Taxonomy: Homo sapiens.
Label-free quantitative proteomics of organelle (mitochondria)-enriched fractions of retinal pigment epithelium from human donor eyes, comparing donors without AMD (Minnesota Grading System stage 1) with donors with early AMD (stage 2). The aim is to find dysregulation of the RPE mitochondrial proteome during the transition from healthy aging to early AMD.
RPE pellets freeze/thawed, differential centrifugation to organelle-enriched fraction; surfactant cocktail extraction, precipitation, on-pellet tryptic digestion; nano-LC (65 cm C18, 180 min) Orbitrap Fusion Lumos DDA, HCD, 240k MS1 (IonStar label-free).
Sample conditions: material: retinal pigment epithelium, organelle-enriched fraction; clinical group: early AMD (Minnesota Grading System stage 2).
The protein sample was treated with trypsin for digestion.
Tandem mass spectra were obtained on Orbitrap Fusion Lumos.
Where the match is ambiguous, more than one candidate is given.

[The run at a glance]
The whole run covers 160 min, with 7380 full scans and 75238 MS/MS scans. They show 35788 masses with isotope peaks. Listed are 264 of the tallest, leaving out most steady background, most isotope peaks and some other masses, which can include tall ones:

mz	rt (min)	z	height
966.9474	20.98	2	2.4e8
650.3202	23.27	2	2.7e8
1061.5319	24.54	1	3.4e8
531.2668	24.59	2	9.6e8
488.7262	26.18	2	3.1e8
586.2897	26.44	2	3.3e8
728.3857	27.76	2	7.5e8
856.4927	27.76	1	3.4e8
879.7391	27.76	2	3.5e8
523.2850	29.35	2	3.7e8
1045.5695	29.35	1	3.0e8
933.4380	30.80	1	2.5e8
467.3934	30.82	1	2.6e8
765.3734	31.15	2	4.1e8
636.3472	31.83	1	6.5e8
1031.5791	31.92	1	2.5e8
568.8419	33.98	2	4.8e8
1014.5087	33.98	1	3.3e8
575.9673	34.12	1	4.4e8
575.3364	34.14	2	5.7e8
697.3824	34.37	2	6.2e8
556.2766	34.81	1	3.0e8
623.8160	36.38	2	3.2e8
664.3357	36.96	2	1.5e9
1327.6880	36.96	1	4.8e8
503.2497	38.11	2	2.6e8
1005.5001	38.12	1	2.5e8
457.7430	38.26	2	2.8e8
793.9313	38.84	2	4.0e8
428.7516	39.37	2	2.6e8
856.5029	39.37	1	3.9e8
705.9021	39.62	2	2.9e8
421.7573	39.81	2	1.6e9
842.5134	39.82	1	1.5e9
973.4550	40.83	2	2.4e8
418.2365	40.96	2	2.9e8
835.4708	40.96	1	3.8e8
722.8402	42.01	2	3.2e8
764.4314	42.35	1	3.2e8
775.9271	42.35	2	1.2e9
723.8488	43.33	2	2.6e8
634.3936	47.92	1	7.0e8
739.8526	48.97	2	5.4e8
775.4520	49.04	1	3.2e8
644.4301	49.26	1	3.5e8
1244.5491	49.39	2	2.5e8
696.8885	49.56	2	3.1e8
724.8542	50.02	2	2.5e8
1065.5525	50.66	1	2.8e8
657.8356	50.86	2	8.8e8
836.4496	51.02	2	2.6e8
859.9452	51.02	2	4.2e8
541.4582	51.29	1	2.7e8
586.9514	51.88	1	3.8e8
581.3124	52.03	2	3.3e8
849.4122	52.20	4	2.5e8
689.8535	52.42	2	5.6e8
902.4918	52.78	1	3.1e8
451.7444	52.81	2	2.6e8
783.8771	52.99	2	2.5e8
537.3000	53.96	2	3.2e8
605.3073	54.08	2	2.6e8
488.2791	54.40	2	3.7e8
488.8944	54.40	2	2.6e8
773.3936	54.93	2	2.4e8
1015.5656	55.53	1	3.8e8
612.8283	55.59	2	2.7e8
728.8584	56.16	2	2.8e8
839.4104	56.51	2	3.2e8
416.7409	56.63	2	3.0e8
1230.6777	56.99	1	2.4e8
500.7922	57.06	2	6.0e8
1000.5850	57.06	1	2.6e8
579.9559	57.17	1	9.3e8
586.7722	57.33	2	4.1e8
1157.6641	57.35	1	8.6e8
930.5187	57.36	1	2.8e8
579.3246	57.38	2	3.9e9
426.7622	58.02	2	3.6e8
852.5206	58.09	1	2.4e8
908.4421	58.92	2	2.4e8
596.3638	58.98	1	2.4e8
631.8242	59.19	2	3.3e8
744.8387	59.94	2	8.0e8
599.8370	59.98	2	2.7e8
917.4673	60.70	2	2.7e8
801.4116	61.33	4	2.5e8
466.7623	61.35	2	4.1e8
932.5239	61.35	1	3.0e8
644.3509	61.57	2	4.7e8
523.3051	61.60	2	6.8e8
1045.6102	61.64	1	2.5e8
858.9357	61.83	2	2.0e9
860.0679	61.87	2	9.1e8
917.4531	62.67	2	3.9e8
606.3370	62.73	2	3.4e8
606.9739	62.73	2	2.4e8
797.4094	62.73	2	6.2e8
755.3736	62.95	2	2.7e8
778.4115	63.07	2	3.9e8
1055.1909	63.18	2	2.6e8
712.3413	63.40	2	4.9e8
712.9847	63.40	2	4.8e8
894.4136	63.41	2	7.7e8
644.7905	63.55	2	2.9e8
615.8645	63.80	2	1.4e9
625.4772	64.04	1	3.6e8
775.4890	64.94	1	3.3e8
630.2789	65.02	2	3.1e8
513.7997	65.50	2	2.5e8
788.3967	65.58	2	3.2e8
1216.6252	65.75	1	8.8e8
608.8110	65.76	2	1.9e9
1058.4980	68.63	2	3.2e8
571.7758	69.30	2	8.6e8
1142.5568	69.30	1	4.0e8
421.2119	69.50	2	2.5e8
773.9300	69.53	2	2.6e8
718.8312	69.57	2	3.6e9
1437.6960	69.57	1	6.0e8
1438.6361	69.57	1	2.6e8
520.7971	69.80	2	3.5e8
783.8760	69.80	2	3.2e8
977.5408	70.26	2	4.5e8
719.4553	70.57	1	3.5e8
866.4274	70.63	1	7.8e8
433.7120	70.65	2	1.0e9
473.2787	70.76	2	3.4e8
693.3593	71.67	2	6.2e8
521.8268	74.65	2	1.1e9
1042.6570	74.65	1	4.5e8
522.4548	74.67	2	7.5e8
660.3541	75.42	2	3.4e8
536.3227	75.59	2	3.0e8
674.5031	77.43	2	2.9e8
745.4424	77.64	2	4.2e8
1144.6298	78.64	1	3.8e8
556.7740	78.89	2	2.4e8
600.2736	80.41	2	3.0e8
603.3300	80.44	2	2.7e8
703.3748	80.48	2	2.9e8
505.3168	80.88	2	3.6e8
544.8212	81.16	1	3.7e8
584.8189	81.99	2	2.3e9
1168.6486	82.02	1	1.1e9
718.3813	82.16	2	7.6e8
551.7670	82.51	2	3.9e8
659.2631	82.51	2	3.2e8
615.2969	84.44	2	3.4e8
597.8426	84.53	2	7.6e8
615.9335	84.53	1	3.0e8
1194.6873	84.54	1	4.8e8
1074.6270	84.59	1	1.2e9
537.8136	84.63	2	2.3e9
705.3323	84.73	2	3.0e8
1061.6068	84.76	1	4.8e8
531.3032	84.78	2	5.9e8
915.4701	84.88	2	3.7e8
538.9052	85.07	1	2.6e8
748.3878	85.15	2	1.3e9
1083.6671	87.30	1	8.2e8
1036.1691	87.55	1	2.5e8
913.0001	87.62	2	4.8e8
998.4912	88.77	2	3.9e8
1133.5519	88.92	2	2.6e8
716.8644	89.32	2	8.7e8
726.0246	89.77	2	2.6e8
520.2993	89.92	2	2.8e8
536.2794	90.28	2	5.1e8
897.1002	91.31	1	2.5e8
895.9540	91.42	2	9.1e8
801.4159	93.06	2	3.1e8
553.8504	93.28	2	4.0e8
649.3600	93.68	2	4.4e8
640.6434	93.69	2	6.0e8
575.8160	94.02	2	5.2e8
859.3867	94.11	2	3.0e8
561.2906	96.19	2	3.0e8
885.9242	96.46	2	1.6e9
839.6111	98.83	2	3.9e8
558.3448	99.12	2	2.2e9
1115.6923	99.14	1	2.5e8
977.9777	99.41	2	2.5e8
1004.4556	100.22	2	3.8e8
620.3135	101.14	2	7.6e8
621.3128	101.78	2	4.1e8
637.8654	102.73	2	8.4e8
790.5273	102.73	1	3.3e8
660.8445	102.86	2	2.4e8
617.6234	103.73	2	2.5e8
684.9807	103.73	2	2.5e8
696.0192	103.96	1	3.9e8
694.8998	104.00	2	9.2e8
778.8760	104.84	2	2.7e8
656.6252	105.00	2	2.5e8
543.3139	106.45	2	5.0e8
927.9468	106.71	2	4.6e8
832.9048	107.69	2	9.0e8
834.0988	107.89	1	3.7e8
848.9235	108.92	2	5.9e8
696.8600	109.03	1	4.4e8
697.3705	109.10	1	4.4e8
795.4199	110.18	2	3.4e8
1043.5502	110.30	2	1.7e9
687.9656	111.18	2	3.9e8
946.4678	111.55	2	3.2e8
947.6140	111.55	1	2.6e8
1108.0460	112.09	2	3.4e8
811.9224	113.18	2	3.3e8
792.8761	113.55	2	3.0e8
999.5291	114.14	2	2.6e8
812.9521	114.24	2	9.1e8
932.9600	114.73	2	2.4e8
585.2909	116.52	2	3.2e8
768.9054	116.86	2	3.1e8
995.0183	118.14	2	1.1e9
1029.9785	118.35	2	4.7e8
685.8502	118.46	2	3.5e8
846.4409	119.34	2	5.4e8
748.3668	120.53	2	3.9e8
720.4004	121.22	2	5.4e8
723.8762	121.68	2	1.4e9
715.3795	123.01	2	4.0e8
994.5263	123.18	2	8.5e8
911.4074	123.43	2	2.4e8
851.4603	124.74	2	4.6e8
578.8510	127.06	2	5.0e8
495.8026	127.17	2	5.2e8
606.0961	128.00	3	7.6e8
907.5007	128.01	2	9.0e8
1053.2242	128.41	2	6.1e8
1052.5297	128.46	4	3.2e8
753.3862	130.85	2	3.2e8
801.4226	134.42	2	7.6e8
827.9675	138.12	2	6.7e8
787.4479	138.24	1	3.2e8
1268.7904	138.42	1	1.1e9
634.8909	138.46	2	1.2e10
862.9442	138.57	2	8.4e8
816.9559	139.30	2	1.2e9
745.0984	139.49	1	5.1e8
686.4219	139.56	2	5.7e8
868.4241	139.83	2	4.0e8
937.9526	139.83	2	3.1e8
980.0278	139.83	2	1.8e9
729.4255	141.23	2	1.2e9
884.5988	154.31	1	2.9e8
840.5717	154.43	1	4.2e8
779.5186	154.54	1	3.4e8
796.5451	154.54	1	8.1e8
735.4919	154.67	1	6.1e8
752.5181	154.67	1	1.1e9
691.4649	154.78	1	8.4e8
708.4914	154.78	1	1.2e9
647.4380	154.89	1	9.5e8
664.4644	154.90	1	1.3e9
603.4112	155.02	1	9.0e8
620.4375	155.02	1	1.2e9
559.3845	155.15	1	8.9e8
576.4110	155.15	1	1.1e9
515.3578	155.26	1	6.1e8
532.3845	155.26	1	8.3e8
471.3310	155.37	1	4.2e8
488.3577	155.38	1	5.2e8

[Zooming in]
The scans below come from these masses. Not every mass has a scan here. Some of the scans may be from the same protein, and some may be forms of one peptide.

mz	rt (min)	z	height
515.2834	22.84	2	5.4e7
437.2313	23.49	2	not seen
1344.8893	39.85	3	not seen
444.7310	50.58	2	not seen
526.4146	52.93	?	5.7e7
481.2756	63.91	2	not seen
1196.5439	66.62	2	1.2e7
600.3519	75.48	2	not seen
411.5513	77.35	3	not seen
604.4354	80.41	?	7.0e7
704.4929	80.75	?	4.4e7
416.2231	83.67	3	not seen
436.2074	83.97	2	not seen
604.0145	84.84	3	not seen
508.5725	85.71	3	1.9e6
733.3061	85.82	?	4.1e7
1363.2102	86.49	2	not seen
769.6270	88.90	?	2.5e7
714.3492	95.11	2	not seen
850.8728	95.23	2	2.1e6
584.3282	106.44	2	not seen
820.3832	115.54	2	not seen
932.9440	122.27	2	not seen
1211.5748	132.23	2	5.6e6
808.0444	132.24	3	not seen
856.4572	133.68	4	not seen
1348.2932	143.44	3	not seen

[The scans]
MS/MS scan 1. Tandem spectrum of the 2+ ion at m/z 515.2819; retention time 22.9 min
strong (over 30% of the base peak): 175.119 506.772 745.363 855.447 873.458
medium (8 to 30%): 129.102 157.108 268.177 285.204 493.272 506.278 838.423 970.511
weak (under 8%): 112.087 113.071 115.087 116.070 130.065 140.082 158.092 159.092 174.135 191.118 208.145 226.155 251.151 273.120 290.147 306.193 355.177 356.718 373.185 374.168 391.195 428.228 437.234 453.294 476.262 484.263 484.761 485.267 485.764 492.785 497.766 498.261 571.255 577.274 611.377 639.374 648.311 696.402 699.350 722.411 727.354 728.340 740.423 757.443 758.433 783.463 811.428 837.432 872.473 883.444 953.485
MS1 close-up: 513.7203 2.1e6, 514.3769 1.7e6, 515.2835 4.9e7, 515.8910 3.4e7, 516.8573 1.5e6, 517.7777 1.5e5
Assigned peaks: y1 at 175.119, y2 at 290.147, y3 at 391.195, y4 at 577.274, y5 at 648.311, y6 at 745.363, y6²⁺ at 373.185, y7 at 873.458, y7²⁺ at 437.234, b2 at 285.204, b4 at 453.294, b5 at 639.374, b6 at 740.423, b7 at 855.447, b7²⁺ at 428.228, y1-H2O at 157.108, y1-NH3 at 158.092, y2-NH3 at 273.120, y3-NH3 at 374.168, y6-H2O at 727.354, y6-NH3 at 728.340, b2-NH3 at 268.177, b6-H2O at 722.411, b7-H2O at 837.432, b7-NH3 at 838.423, a5 at 611.377, p-H2O²⁺ at 506.278, p-NH3²⁺ at 506.772, int KP at 226.155, int PAW at 355.177, int PAWTD at 571.255, R-NH3 immonium at 112.087, W immonium at 159.092
Top candidate: RKPAWTDR [0.99]

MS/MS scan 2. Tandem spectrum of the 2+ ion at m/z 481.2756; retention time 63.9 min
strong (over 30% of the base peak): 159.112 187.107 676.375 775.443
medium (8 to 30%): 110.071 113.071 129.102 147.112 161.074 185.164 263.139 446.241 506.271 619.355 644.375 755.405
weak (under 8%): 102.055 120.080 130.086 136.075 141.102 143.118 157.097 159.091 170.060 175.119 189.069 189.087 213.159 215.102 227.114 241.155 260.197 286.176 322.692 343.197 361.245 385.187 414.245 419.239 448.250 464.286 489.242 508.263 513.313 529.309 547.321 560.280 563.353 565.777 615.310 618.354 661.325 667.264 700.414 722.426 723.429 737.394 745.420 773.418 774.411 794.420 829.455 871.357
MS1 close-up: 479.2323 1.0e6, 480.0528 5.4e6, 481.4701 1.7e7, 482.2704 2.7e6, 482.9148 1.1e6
Assigned peaks: y2 at 263.139, y3 at 419.239, y4 at 506.271, y5 at 619.355, y6 at 676.375, y7 at 775.443, b2 at 187.107, b3 at 286.176, b4 at 343.197, y4-NH3 at 489.242, a2 at 159.112, int VG-CO at 129.102, int VG at 157.097, int GISR at 414.245, F immonium at 120.080
Top candidate: SVVGISRPF [0.99]

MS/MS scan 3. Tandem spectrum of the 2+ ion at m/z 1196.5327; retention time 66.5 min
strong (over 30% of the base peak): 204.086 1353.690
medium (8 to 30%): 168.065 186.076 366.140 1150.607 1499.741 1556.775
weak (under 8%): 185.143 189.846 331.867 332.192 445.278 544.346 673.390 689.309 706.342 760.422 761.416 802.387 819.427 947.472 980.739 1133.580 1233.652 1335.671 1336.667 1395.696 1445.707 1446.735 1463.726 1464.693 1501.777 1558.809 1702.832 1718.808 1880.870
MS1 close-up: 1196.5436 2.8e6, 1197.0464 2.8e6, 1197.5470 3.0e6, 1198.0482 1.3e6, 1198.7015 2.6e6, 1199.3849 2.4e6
Assigned peaks: y3 at 332.192, y4 at 445.278, y5 at 544.346, y6 at 673.390, y7 at 760.422, b6 at 706.342, b7 at 819.427, b6-NH3 at 689.309, oxonium HexNAc-2H2O at 168.065, oxonium HexNAc-H2O at 186.076, oxonium HexNAc at 204.086, oxonium HexHexNAc at 366.140, Y0 at 1150.607, Y1 at 1353.690, Y1+Fuc at 1499.741, Y2 at 1556.775, Y2+Fuc at 1702.832, Y4 at 1880.870
Top candidate: YN[Glycan:HexNAc3Hex3Fuc1]LSEVLQGK [0.90]

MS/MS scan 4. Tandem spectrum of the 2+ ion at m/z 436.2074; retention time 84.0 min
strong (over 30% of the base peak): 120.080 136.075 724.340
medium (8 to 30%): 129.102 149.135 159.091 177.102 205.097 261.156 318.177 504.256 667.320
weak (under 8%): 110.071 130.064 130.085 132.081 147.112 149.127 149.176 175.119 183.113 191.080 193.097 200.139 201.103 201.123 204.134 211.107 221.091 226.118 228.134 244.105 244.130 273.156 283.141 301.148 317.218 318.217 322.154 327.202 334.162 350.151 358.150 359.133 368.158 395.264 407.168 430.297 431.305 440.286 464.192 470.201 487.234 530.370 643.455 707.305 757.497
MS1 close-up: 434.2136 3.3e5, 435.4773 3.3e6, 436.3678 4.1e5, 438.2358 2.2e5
Assigned peaks: y1 at 147.112, y2 at 261.156, y3 at 318.177, y4 at 504.256, y5 at 667.320, y5²⁺ at 334.162, y6 at 724.340, b2 at 205.097, b3 at 368.158, y1-H2O at 129.102, y1-NH3 at 130.085, y2-NH3 at 244.130, y3-NH3 at 301.148, y4-NH3 at 487.234, b3-H2O at 350.151, a2 at 177.102, int GY-CO at 193.097, int GY at 221.091, int WG at 244.105, int WGN at 358.150, int GYW at 407.168, int GYWG at 464.192, F immonium at 120.080, Y immonium at 136.075, W immonium at 159.091
Top candidate: FGYWGNK [0.99]

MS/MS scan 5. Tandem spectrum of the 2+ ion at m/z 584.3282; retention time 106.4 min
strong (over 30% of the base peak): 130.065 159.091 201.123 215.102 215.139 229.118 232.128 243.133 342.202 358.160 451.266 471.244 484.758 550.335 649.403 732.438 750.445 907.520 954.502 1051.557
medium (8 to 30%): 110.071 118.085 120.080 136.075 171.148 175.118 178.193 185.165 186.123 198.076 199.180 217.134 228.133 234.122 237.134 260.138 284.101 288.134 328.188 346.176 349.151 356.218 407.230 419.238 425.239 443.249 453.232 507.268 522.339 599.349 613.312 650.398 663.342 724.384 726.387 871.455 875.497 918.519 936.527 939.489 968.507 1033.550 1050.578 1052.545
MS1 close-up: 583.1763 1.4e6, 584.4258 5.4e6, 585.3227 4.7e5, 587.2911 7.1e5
Assigned peaks: y1 at 118.085, y2 at 232.128, b2 at 201.123, b4 at 451.266, b5 at 550.335, b6 at 649.403, b7 at 750.445, b8 at 936.527, b9 at 1050.578, y2-NH3 at 215.102, b7-H2O at 732.438, b8-H2O at 918.519, b9-NH3 at 1033.550, a5 at 522.339, H immonium at 110.071, W immonium at 159.091
Top candidate: LSIHVVTWNV [0.99]

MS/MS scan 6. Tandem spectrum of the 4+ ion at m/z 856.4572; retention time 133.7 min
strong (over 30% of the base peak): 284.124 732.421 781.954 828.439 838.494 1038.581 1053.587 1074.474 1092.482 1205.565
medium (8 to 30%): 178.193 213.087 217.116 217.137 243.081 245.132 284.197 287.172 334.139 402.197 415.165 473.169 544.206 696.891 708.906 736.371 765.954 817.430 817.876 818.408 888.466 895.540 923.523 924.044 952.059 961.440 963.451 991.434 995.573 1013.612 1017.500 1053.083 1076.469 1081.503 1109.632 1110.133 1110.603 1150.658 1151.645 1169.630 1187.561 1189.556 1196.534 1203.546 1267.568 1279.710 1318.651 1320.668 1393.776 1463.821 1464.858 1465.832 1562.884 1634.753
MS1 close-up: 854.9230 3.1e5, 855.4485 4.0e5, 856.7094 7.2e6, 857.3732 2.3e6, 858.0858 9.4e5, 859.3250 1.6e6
Assigned peaks: y9 at 1013.612, y10 at 1150.658, y11 at 1279.710, y13 at 1463.821, y13²⁺ at 732.421, y14²⁺ at 781.954, y15²⁺ at 838.494, y18²⁺ at 952.059, y19²⁺ at 995.573, y20²⁺ at 1053.083, y21²⁺ at 1109.632, b2 at 245.132, b8 at 991.434, b9 at 1092.482, b10 at 1205.565, b11 at 1318.651, b15 at 1634.753, b15²⁺ at 817.876, b9-H2O at 1074.474, b10-H2O at 1187.561, a2 at 217.137, int EGP at 284.124, int GII at 284.197, y20²⁺ M+1 at 1053.587, y21²⁺ M+1 at 1110.133
Top candidate: MLEGPHYYTILDSGGIIVAIEHSSRPINVIK [0.99]

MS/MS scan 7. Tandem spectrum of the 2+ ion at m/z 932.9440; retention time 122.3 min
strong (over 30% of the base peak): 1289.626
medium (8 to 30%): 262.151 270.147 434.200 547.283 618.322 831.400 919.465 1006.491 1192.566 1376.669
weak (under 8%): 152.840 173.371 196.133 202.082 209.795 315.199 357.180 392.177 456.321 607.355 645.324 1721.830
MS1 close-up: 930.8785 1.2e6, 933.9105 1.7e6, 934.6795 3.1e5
Assigned peaks: y2 at 262.151, y4 at 434.200, y5 at 547.283, y6 at 618.322, y9 at 919.465, y10 at 1006.491, y11 at 1192.566, y12 at 1289.626, y12²⁺ at 645.324, y13 at 1376.669, b3-H2O at 270.147, int NS at 202.082
Top candidate: SSLNSSPWSGLMALGN[Deamidated]SR [0.99]

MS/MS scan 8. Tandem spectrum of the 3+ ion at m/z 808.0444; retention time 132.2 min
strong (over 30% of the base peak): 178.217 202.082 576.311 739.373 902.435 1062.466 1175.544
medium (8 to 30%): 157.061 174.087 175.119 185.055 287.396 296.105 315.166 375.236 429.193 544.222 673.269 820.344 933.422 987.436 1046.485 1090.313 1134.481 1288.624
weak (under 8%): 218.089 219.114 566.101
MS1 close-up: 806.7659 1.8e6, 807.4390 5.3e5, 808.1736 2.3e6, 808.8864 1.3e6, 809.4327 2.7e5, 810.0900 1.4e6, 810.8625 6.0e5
Assigned peaks: y1 at 175.119, y3 at 375.236, y5 at 576.311, y6 at 739.373, y7 at 902.435, y8 at 1062.466, y9 at 1175.544, y10 at 1288.624, b2 at 202.082, b3 at 315.166, b9 at 987.436, b10 at 1134.481, b2-NH3 at 185.055, a2 at 174.087, int PTTED at 544.222, int PTTEDE at 673.269
Top candidate: SNIPTTEDEFLLC[Carbamidomethyl]YYSNSLR [0.99]

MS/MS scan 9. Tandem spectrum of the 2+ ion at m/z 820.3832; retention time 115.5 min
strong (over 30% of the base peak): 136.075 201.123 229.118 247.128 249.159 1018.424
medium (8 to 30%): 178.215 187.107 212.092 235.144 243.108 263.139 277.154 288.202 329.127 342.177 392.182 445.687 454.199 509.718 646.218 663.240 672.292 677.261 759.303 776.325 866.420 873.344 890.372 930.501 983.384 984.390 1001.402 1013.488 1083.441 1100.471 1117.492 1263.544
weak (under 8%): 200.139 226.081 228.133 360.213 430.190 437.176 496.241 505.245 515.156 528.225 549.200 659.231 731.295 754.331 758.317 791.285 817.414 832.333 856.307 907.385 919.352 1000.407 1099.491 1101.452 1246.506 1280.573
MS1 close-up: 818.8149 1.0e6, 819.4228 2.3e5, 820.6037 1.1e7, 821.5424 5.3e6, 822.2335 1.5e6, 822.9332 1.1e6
Assigned peaks: y2 at 247.128, y3 at 360.213, b2 at 187.107, b5 at 549.200, b6 at 663.240, b7 at 776.325, b8 at 890.372, b9 at 1018.424, b10 at 1117.492, b11 at 1280.573, y2-H2O at 229.118, b3-H2O at 329.127, b6-NH3 at 646.218, b7-H2O at 758.317, b7-NH3 at 759.303, b8-NH3 at 873.344, b9-H2O at 1000.407, b9-NH3 at 1001.402, b10-H2O at 1099.491, b10-NH3 at 1100.471, b11-NH3 at 1263.544, int NL-CO at 200.139, int NL at 228.133, int VY-CO at 235.144, int NQ at 243.108, int YI-CO at 249.159, int VY at 263.139, int YI at 277.154, int NLN at 342.177, int YID at 392.182, Y immonium at 136.075
Top candidate: VSC[Carbamidomethyl]SDNLNQVYIDI [0.99]

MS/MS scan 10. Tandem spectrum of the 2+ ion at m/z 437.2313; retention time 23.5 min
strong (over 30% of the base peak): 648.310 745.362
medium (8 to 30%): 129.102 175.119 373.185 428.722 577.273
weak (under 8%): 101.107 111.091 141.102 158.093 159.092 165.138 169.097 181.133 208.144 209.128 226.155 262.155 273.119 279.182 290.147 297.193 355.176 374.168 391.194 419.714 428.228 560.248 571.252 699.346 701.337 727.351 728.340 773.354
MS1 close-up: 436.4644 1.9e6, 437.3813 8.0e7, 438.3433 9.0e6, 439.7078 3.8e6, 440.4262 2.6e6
Relative to scan 1, this peptide measures about 156.10 Da lighter. Recurring here: that scan's y1, y2, y3, y4, y5, y6 and y6²⁺. Shifted by that mass: scan 1's b4 to 297.193 (b3 here), b7 to 699.346 (b6 here).
Assigned peaks: y1 at 175.119, y2 at 290.147, y3 at 391.194, y4 at 577.273, y5 at 648.310, y6 at 745.362, y6²⁺ at 373.185, b2 at 226.155, b3 at 297.193, b6 at 699.346, y1-NH3 at 158.093, y2-NH3 at 273.119, y3-NH3 at 374.168, y4-NH3 at 560.248, y6-H2O at 727.351, y6-NH3 at 728.340, b2-H2O at 208.144, b2-NH3 at 209.128, b3-H2O at 279.182, a1 at 101.107, p-H2O²⁺ at 428.228, p-NH3²⁺ at 428.722, int PA-CO at 141.102, int PA at 169.097, int PAW at 355.176, int PAWTD at 571.252, W immonium at 159.092
Top candidate: KPAWTDR [0.99]

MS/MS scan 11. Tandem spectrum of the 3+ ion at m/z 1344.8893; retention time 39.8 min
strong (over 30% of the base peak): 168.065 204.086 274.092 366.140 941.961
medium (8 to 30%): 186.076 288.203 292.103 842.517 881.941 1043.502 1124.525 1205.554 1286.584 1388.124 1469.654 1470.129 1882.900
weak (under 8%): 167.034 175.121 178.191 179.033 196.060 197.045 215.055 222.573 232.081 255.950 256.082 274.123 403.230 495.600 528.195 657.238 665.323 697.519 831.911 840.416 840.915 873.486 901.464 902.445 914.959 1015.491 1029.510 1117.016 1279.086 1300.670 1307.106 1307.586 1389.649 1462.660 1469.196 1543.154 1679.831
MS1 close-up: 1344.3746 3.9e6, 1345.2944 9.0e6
Assigned peaks: y1 at 175.121, y2 at 288.203, y3 at 403.230, y5 at 665.323, y8 at 1029.510, oxonium HexNAc-2H2O at 168.065, oxonium HexNAc-H2O at 186.076, oxonium HexNAc at 204.086, oxonium HexHexNAc at 366.140, oxonium Hex2HexNAc at 528.195, Y0²⁺ at 840.416, Y1²⁺ at 941.961, Y2²⁺ at 1043.502, Y3²⁺ at 1124.525, Y4²⁺ at 1205.554, Y5²⁺ at 1286.584, Y0 at 1679.831, Y1 at 1882.900, Y0²⁺ M+1 at 840.915
Top candidate: LANNTHQHVFDDLR with an N-glycan of about 2353 Da, composition not settled [0.90]

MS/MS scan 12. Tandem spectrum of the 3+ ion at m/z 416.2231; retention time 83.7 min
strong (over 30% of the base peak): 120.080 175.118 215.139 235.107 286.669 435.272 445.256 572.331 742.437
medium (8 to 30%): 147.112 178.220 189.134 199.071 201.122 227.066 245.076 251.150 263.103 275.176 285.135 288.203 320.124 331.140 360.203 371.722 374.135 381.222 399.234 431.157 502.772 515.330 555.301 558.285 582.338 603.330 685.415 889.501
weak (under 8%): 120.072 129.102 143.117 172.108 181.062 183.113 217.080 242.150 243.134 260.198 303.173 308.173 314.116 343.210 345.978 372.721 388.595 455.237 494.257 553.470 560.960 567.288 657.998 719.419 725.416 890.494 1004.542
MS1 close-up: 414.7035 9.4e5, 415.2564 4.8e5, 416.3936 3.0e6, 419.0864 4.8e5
Assigned peaks: y1 at 189.134, y2 at 288.203, y3 at 435.272, y4 at 572.331, y4²⁺ at 286.669, y5 at 685.415, y5²⁺ at 343.210, y6 at 742.437, y6²⁺ at 371.722, y7 at 889.501, y7²⁺ at 445.256, y8 at 1004.542, y8²⁺ at 502.772, y9²⁺ at 567.288, b2 at 243.134, y1-NH3 at 172.108, y4-NH3 at 555.301, y6-NH3 at 725.416, y8-NH3²⁺ at 494.257, y9-H2O²⁺ at 558.285, a2 at 215.139, int ED-CO at 217.080, int ED-H2O at 227.066, int DF-CO at 235.107, int ED at 245.076, int LH at 251.150, int DF at 263.103, int HF at 285.135, int GLH at 308.173, int DFG at 320.124, F immonium at 120.080
Top candidate: IEDFGLHFVR[Methyl] [0.85]

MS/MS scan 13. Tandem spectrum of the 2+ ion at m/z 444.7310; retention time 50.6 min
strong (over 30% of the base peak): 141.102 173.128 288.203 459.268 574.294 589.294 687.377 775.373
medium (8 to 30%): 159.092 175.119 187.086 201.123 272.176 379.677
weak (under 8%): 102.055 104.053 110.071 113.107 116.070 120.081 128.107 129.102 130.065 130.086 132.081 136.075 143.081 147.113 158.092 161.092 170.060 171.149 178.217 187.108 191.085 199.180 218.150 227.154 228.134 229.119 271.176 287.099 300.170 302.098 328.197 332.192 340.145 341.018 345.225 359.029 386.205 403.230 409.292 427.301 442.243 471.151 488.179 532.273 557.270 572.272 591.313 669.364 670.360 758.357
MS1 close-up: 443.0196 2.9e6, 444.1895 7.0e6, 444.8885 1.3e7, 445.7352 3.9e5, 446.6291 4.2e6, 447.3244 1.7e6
Assigned peaks: y1 at 175.119, y2 at 288.203, y3 at 403.230, y4 at 532.273, y5 at 589.294, y6 at 775.373, b2 at 300.170, y1-NH3 at 158.092, y2-NH3 at 271.176, y3-NH3 at 386.205, y5-NH3 at 572.272, y6-NH3²⁺ at 379.677, a2 at 272.176, int DL-CO at 201.123, int DL at 229.119, int GED at 302.098, int WGED at 488.179, E immonium at 102.055, W immonium at 159.092
Top candidate: IWGEDLR [0.99]

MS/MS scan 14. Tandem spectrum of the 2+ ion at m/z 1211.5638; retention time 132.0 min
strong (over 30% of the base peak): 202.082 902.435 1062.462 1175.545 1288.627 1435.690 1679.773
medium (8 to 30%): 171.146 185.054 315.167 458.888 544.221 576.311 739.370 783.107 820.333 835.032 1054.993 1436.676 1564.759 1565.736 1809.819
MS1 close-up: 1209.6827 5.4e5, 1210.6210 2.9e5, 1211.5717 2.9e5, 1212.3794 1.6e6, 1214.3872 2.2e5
The same neutral mass as scan 8, in a different charge state and at about the same time. Recurring here: that scan's b2, b3, y5, y6, y7, y8, y9 and y10.
Assigned peaks: y5 at 576.311, y6 at 739.370, y7 at 902.435, y8 at 1062.462, y9 at 1175.545, y10 at 1288.627, y11 at 1435.690, y12 at 1564.759, y13 at 1679.773, b2 at 202.082, b3 at 315.167, b2-NH3 at 185.054, int PTTED at 544.221
Top candidate: SNIPTTEDEFLLC[Carbamidomethyl]YYSNSLR [0.99]

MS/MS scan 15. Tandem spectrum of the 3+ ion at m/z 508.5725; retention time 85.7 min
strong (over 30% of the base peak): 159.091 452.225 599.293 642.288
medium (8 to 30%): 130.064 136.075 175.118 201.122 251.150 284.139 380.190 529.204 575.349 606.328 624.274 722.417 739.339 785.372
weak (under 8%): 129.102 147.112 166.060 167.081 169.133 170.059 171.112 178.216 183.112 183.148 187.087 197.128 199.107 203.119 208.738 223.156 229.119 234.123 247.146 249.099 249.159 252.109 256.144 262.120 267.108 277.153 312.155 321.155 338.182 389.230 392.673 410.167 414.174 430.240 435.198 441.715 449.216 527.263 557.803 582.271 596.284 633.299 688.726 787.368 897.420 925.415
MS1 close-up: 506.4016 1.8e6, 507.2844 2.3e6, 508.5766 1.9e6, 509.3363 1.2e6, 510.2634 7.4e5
Assigned peaks: y1 at 175.118, y2 at 338.182, y3 at 452.225, y4 at 599.293, y5 at 785.372, y6²⁺ at 441.715, b2 at 251.150, b3 at 380.190, b4 at 527.263, b5 at 642.288, b6 at 739.339, b7 at 925.415, y2-NH3 at 321.155, y3-NH3 at 435.198, y4-NH3 at 582.271, b5-H2O at 624.274, a2 at 223.156, a7 at 897.420, int FN-CO at 234.123, int HE-H2O at 249.099, int PW-CO at 256.144, int FN at 262.120, int HE at 267.108, int PW at 284.139, int HEF at 414.174, int HEFD at 529.204, Y immonium at 136.075, W immonium at 159.091
Top candidate: IHEFDPWFNYR [0.99]

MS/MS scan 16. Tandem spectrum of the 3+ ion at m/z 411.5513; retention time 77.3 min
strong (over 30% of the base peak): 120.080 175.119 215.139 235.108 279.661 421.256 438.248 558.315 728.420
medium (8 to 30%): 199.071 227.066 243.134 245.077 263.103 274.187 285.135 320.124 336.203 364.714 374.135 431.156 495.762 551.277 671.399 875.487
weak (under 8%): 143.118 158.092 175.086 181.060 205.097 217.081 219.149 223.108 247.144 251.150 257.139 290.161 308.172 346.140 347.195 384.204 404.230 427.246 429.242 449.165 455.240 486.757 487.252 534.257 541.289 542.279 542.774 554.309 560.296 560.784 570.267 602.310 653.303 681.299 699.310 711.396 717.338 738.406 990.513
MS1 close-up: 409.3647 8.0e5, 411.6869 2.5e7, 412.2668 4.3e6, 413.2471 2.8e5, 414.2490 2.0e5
Relative to scan 12, this peptide measures about 14.02 Da lighter. Shared peaks include scan 12's b2. Shifted by that mass, divided by the ion's charge: scan 12's y1 to 175.119, y2 to 274.187, y3 to 421.256, y4 to 558.315, y4²⁺ to 279.661.
Assigned peaks: y1 at 175.119, y2 at 274.187, y3 at 421.256, y4 at 558.315, y4²⁺ at 279.661, y5 at 671.399, y5²⁺ at 336.203, y6 at 728.420, y6²⁺ at 364.714, y7 at 875.487, y7²⁺ at 438.248, y8 at 990.513, y8²⁺ at 495.762, b2 at 243.134, y1-NH3 at 158.092, y3-NH3 at 404.230, y4-NH3 at 541.289, y6-NH3 at 711.396, y8-H2O²⁺ at 486.757, y8-NH3²⁺ at 487.252, y9-H2O²⁺ at 551.277, a2 at 215.139, int FG at 205.097, int ED-CO at 217.081, int FV-CO at 219.149, int ED-H2O at 227.066, int DF-CO at 235.108, int ED at 245.077, int FV at 247.144, int LH at 251.150, int HF-CO at 257.139, int DF at 263.103, int HF at 285.135, int GLH at 308.172, int DFG at 320.124, int HFV at 384.204, int EDFG at 449.165, int FGLH at 455.240, F immonium at 120.080
Top candidate: IEDFGLHFVR [0.99]

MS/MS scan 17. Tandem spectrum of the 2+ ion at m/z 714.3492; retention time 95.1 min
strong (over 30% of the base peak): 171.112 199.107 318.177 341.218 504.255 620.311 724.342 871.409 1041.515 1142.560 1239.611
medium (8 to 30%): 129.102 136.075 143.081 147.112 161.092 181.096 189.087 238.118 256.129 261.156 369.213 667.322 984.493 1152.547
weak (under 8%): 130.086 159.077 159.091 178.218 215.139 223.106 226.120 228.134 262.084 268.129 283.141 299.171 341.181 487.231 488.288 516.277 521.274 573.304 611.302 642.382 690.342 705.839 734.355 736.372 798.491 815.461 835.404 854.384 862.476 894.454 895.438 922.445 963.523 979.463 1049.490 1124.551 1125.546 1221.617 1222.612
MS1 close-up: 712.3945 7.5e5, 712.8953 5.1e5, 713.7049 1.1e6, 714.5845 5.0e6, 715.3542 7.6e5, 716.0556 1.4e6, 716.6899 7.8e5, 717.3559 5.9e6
Compared with scan 4, the neutral mass is about 556.28 Da heavier. The peaks in common include scan 4's y1, y2, y3, y4, y5 and y6.
Assigned peaks: y1 at 147.112, y2 at 261.156, y3 at 318.177, y4 at 504.255, y5 at 667.322, y6 at 724.342, y7 at 871.409, y8 at 984.493, y9 at 1041.515, y10 at 1142.560, y11 at 1239.611, y11²⁺ at 620.311, b2 at 189.087, y1-H2O at 129.102, y1-NH3 at 130.086, y4-NH3 at 487.231, y7-NH3 at 854.384, y10-H2O at 1124.551, y10-NH3 at 1125.546, y11-H2O at 1221.617, y11-H2O²⁺ at 611.302, b3-H2O at 268.129, a2 at 161.092, p-NH3²⁺ at 705.839, int TG at 159.077, int GL at 171.112, int TP-H2O at 181.096, int TP at 199.107, int PTG-H2O at 238.118, int PTG at 256.129, int PTGL at 369.213, int PTGLFG at 573.304, Y immonium at 136.075, W immonium at 159.091, y11-H2O M+1 at 1222.612
Top candidate: STPTGLFGYWGNK [0.99]

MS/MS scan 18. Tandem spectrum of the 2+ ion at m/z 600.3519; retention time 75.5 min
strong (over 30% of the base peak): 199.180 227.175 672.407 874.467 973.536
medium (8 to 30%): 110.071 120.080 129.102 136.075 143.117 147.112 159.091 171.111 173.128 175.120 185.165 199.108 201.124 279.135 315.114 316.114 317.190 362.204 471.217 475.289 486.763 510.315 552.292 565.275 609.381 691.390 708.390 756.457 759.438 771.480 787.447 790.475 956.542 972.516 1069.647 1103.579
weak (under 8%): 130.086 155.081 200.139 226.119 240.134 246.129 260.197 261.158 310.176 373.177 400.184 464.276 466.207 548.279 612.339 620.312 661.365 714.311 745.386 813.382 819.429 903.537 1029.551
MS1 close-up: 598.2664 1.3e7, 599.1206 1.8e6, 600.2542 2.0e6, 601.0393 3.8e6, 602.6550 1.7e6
Assigned peaks: y1 at 147.112, y2 at 261.158, y3 at 362.204, y4 at 475.289, y7 at 759.438, y8 at 874.467, y9 at 973.536, b2 at 227.175, b6 at 612.339, y1-H2O at 129.102, y1-NH3 at 130.086, b7-NH3 at 708.390, a2 at 199.180, int DGNL at 400.184
Top candidate: LIVDGNLLTNK [0.99]

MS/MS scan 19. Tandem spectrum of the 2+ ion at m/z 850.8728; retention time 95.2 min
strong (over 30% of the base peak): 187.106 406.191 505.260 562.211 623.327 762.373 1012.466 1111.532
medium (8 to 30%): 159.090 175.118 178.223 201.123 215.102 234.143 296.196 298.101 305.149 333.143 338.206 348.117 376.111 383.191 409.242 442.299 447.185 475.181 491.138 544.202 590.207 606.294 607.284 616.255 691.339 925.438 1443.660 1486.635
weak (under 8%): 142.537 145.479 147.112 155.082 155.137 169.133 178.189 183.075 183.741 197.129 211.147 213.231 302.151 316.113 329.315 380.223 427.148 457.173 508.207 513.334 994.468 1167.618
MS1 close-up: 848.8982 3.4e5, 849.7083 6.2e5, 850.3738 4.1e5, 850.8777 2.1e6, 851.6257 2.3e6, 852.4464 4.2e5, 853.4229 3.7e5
Assigned peaks: y1 at 147.112, y2 at 234.143, y4 at 406.191, y5 at 505.260, y6 at 691.339, y7 at 762.373, y8 at 925.438, y9 at 1012.466, y10 at 1111.532, y13 at 1486.635, b2 at 215.102, b4 at 427.148, b5 at 590.207, y9-H2O at 994.468, a2 at 187.106, a5 at 562.211, int N[Ammonia-loss]DY at 376.111, int VN[Ammonia-loss]DY at 475.181, W immonium at 159.090
Top candidate: DVN[Ammonia-loss]DYVSYAWVGDSK [0.70]

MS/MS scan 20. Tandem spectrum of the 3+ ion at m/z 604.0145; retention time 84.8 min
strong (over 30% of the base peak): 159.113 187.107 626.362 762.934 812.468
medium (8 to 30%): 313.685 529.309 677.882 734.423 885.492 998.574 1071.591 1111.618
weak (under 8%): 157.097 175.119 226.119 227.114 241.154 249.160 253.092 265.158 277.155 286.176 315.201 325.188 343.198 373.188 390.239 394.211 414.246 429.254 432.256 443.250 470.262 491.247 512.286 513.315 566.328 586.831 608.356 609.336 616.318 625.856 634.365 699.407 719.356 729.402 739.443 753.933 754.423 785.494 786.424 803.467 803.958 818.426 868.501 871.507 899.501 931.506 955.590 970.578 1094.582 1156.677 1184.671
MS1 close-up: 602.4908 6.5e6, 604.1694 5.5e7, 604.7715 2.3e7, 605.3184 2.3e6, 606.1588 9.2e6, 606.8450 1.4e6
Compared with scan 2, the neutral mass is about 848.49 Da heavier. Recurring here: scan 2's b2, b3 and b4. Shifted by that mass: scan 2's y2 to 1111.618 (y10 here).
Assigned peaks: y1 at 175.119, y4 at 432.256, y5 at 529.309, y5²⁺ at 265.158, y6 at 626.362, y6²⁺ at 313.685, y7 at 739.443, y10 at 1111.618, y11²⁺ at 634.365, y12²⁺ at 677.882, y13²⁺ at 734.423, y14²⁺ at 762.934, y15²⁺ at 812.468, b2 at 187.107, b3 at 286.176, b4 at 343.198, b7 at 699.407, b10 at 1071.591, b11 at 1184.671, y4-H2O at 414.246, y5-NH3 at 512.286, y6-H2O at 608.356, y6-NH3 at 609.336, y11-NH3²⁺ at 625.856, y14-H2O²⁺ at 753.933, y14-NH3²⁺ at 754.423, y15-H2O²⁺ at 803.467, y15-NH3²⁺ at 803.958, b4-H2O at 325.188, a2 at 159.113, a4 at 315.201, a11 at 1156.677, int VG at 157.097, int PFQ at 373.188
Top candidate: SVVGISRPFQIPPGSLR [0.99]

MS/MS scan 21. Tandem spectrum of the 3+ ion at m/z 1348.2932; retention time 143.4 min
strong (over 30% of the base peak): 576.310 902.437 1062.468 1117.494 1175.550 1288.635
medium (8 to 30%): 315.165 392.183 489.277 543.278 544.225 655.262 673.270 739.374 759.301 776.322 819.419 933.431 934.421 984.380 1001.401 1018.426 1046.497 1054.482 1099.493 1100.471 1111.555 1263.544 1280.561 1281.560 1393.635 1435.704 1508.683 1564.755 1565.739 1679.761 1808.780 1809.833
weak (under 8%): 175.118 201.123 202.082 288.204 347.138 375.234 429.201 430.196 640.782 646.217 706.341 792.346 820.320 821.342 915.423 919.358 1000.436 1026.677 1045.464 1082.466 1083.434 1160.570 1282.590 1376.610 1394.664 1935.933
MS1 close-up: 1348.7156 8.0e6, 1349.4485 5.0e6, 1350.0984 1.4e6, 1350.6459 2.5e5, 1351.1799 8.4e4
Relative to scan 14, this peptide measures about 1620.74 Da heavier. The peaks in common include scan 14's y6, y7, y8, y9, y10, y11, y12 and y13. Moved by the same mass: scan 14's b3 to 1935.933 (b17 here).
Assigned peaks: y1 at 175.118, y2 at 288.204, y3 at 375.234, y4 at 489.277, y5 at 576.310, y6 at 739.374, y7 at 902.437, y8 at 1062.468, y9 at 1175.550, y10 at 1288.635, y11 at 1435.704, y12 at 1564.755, y13 at 1679.761, y17²⁺ at 1054.482, b3 at 347.138, b7 at 776.322, b9 at 1018.426, b10 at 1117.494, b11 at 1280.561, b12 at 1393.635, b13 at 1508.683, b17 at 1935.933, b6-NH3 at 646.217, b7-NH3 at 759.301, b9-NH3 at 1001.401, b10-H2O at 1099.493, b10-NH3 at 1100.471, b11-NH3 at 1263.544, b12-NH3 at 1376.610, int IS at 201.123, int SN at 202.082, int ISN at 315.165, int YID at 392.183, int PTTE at 429.201, int SDNL at 430.196, int PTTED at 544.225, int PTTEDE at 673.270, b11 M+1 at 1281.560
Top candidate: VSC[Carbamidomethyl]SDNLNQVYIDISNIPTTEDEFLLC[Carbamidomethyl]YYSNSLR [0.99]

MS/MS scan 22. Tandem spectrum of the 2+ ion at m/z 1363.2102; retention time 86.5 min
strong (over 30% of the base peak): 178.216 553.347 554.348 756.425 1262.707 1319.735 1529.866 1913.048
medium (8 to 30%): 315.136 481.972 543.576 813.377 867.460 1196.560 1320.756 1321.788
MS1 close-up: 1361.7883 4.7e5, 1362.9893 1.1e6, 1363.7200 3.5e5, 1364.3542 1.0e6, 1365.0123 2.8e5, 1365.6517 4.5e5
Assigned peaks: y8 at 756.425, y13 at 1262.707, y14 at 1319.735, y16 at 1529.866, y20 at 1913.048, b10 at 813.377, b14 at 1196.560, y9-NH3 at 867.460
Top candidate: SGAVAGGPDTPSAQPLGPPALQPGPGLSTK [0.60]

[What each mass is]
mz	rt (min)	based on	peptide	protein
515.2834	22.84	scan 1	RKPAWTDR	INPP5K (or a close relative)
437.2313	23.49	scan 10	KPAWTDR	INPP5K (or a close relative)
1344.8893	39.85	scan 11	LANNTHQHVFDDLR plus an N-glycan near 2353 Da; its composition is open	SORT1
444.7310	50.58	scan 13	IWGEDLR	NAMPT
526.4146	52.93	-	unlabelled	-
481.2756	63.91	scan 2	SVVGISRPF	INPP5K
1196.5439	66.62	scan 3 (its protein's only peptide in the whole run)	YN[Glycan:HexNAc3Hex3Fuc1]LSEVLQGK	ASPH (or a close relative) (rests on one peptide)
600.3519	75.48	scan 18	LIVDGNLLTNK	FLRT2
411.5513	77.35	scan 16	IEDFGLHFVR	INPP5K
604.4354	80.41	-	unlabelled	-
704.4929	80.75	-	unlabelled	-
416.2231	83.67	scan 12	IEDFGLHFVR[Methyl]	INPP5K
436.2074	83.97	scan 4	FGYWGNK	INPP5K
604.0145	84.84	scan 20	SVVGISRPFQIPPGSLR	INPP5K
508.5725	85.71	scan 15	IHEFDPWFNYR	STT3B
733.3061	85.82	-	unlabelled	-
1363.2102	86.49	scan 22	SGAVAGGPDTPSAQPLGPPALQPGPGLSTK (uncertain)	FARP2, if the peptide is right
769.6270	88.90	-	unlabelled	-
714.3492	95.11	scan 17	STPTGLFGYWGNK	INPP5K
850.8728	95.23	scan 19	DVN[Ammonia-loss]DYVSYAWVGDSK (uncertain)	INPP5K, if the peptide is right
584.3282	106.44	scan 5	LSIHVVTWNV	INPP5K
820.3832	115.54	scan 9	VSC[Carbamidomethyl]SDNLNQVYIDI	INPP5K
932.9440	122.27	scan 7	SSLNSSPWSGLMALGN[Deamidated]SR	STT3B
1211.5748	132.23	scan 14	SNIPTTEDEFLLC[Carbamidomethyl]YYSNSLR	INPP5K
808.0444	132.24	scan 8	SNIPTTEDEFLLC[Carbamidomethyl]YYSNSLR	INPP5K
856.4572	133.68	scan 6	MLEGPHYYTILDSGGIIVAIEHSSRPINVIK	SORT1
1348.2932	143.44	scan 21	VSC[Carbamidomethyl]SDNLNQVYIDISNIPTTEDEFLLC[Carbamidomethyl]YYSNSLR	INPP5K

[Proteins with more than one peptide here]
- Scans 1, 2, 4, 5, 8, 9, 10, 12, 14, 16, 17, 20 and 21: 11 peptides of Inositol polyphosphate 5-phosphatase K (INPP5K, Q9BT40). These scans cover residues 14-23, 117-129, 197-206, 263-270 and 387-437 of its 448 residues. 2 of the peptides could also come from a close relative. Scan 19 may belong here too.
- Scans 6 and 11: 2 peptides of Sortilin (SORT1, Q99523). These scans cover residues 96-109 and 518-548 of its 831 residues.
- Scans 7 and 15: 2 peptides of Dolichyl-diphosphooligosaccharide--protein glycosyltransferase subunit STT3B (STT3B, Q8TCJ2). These scans cover residues 13-30 and 99-109 of its 826 residues.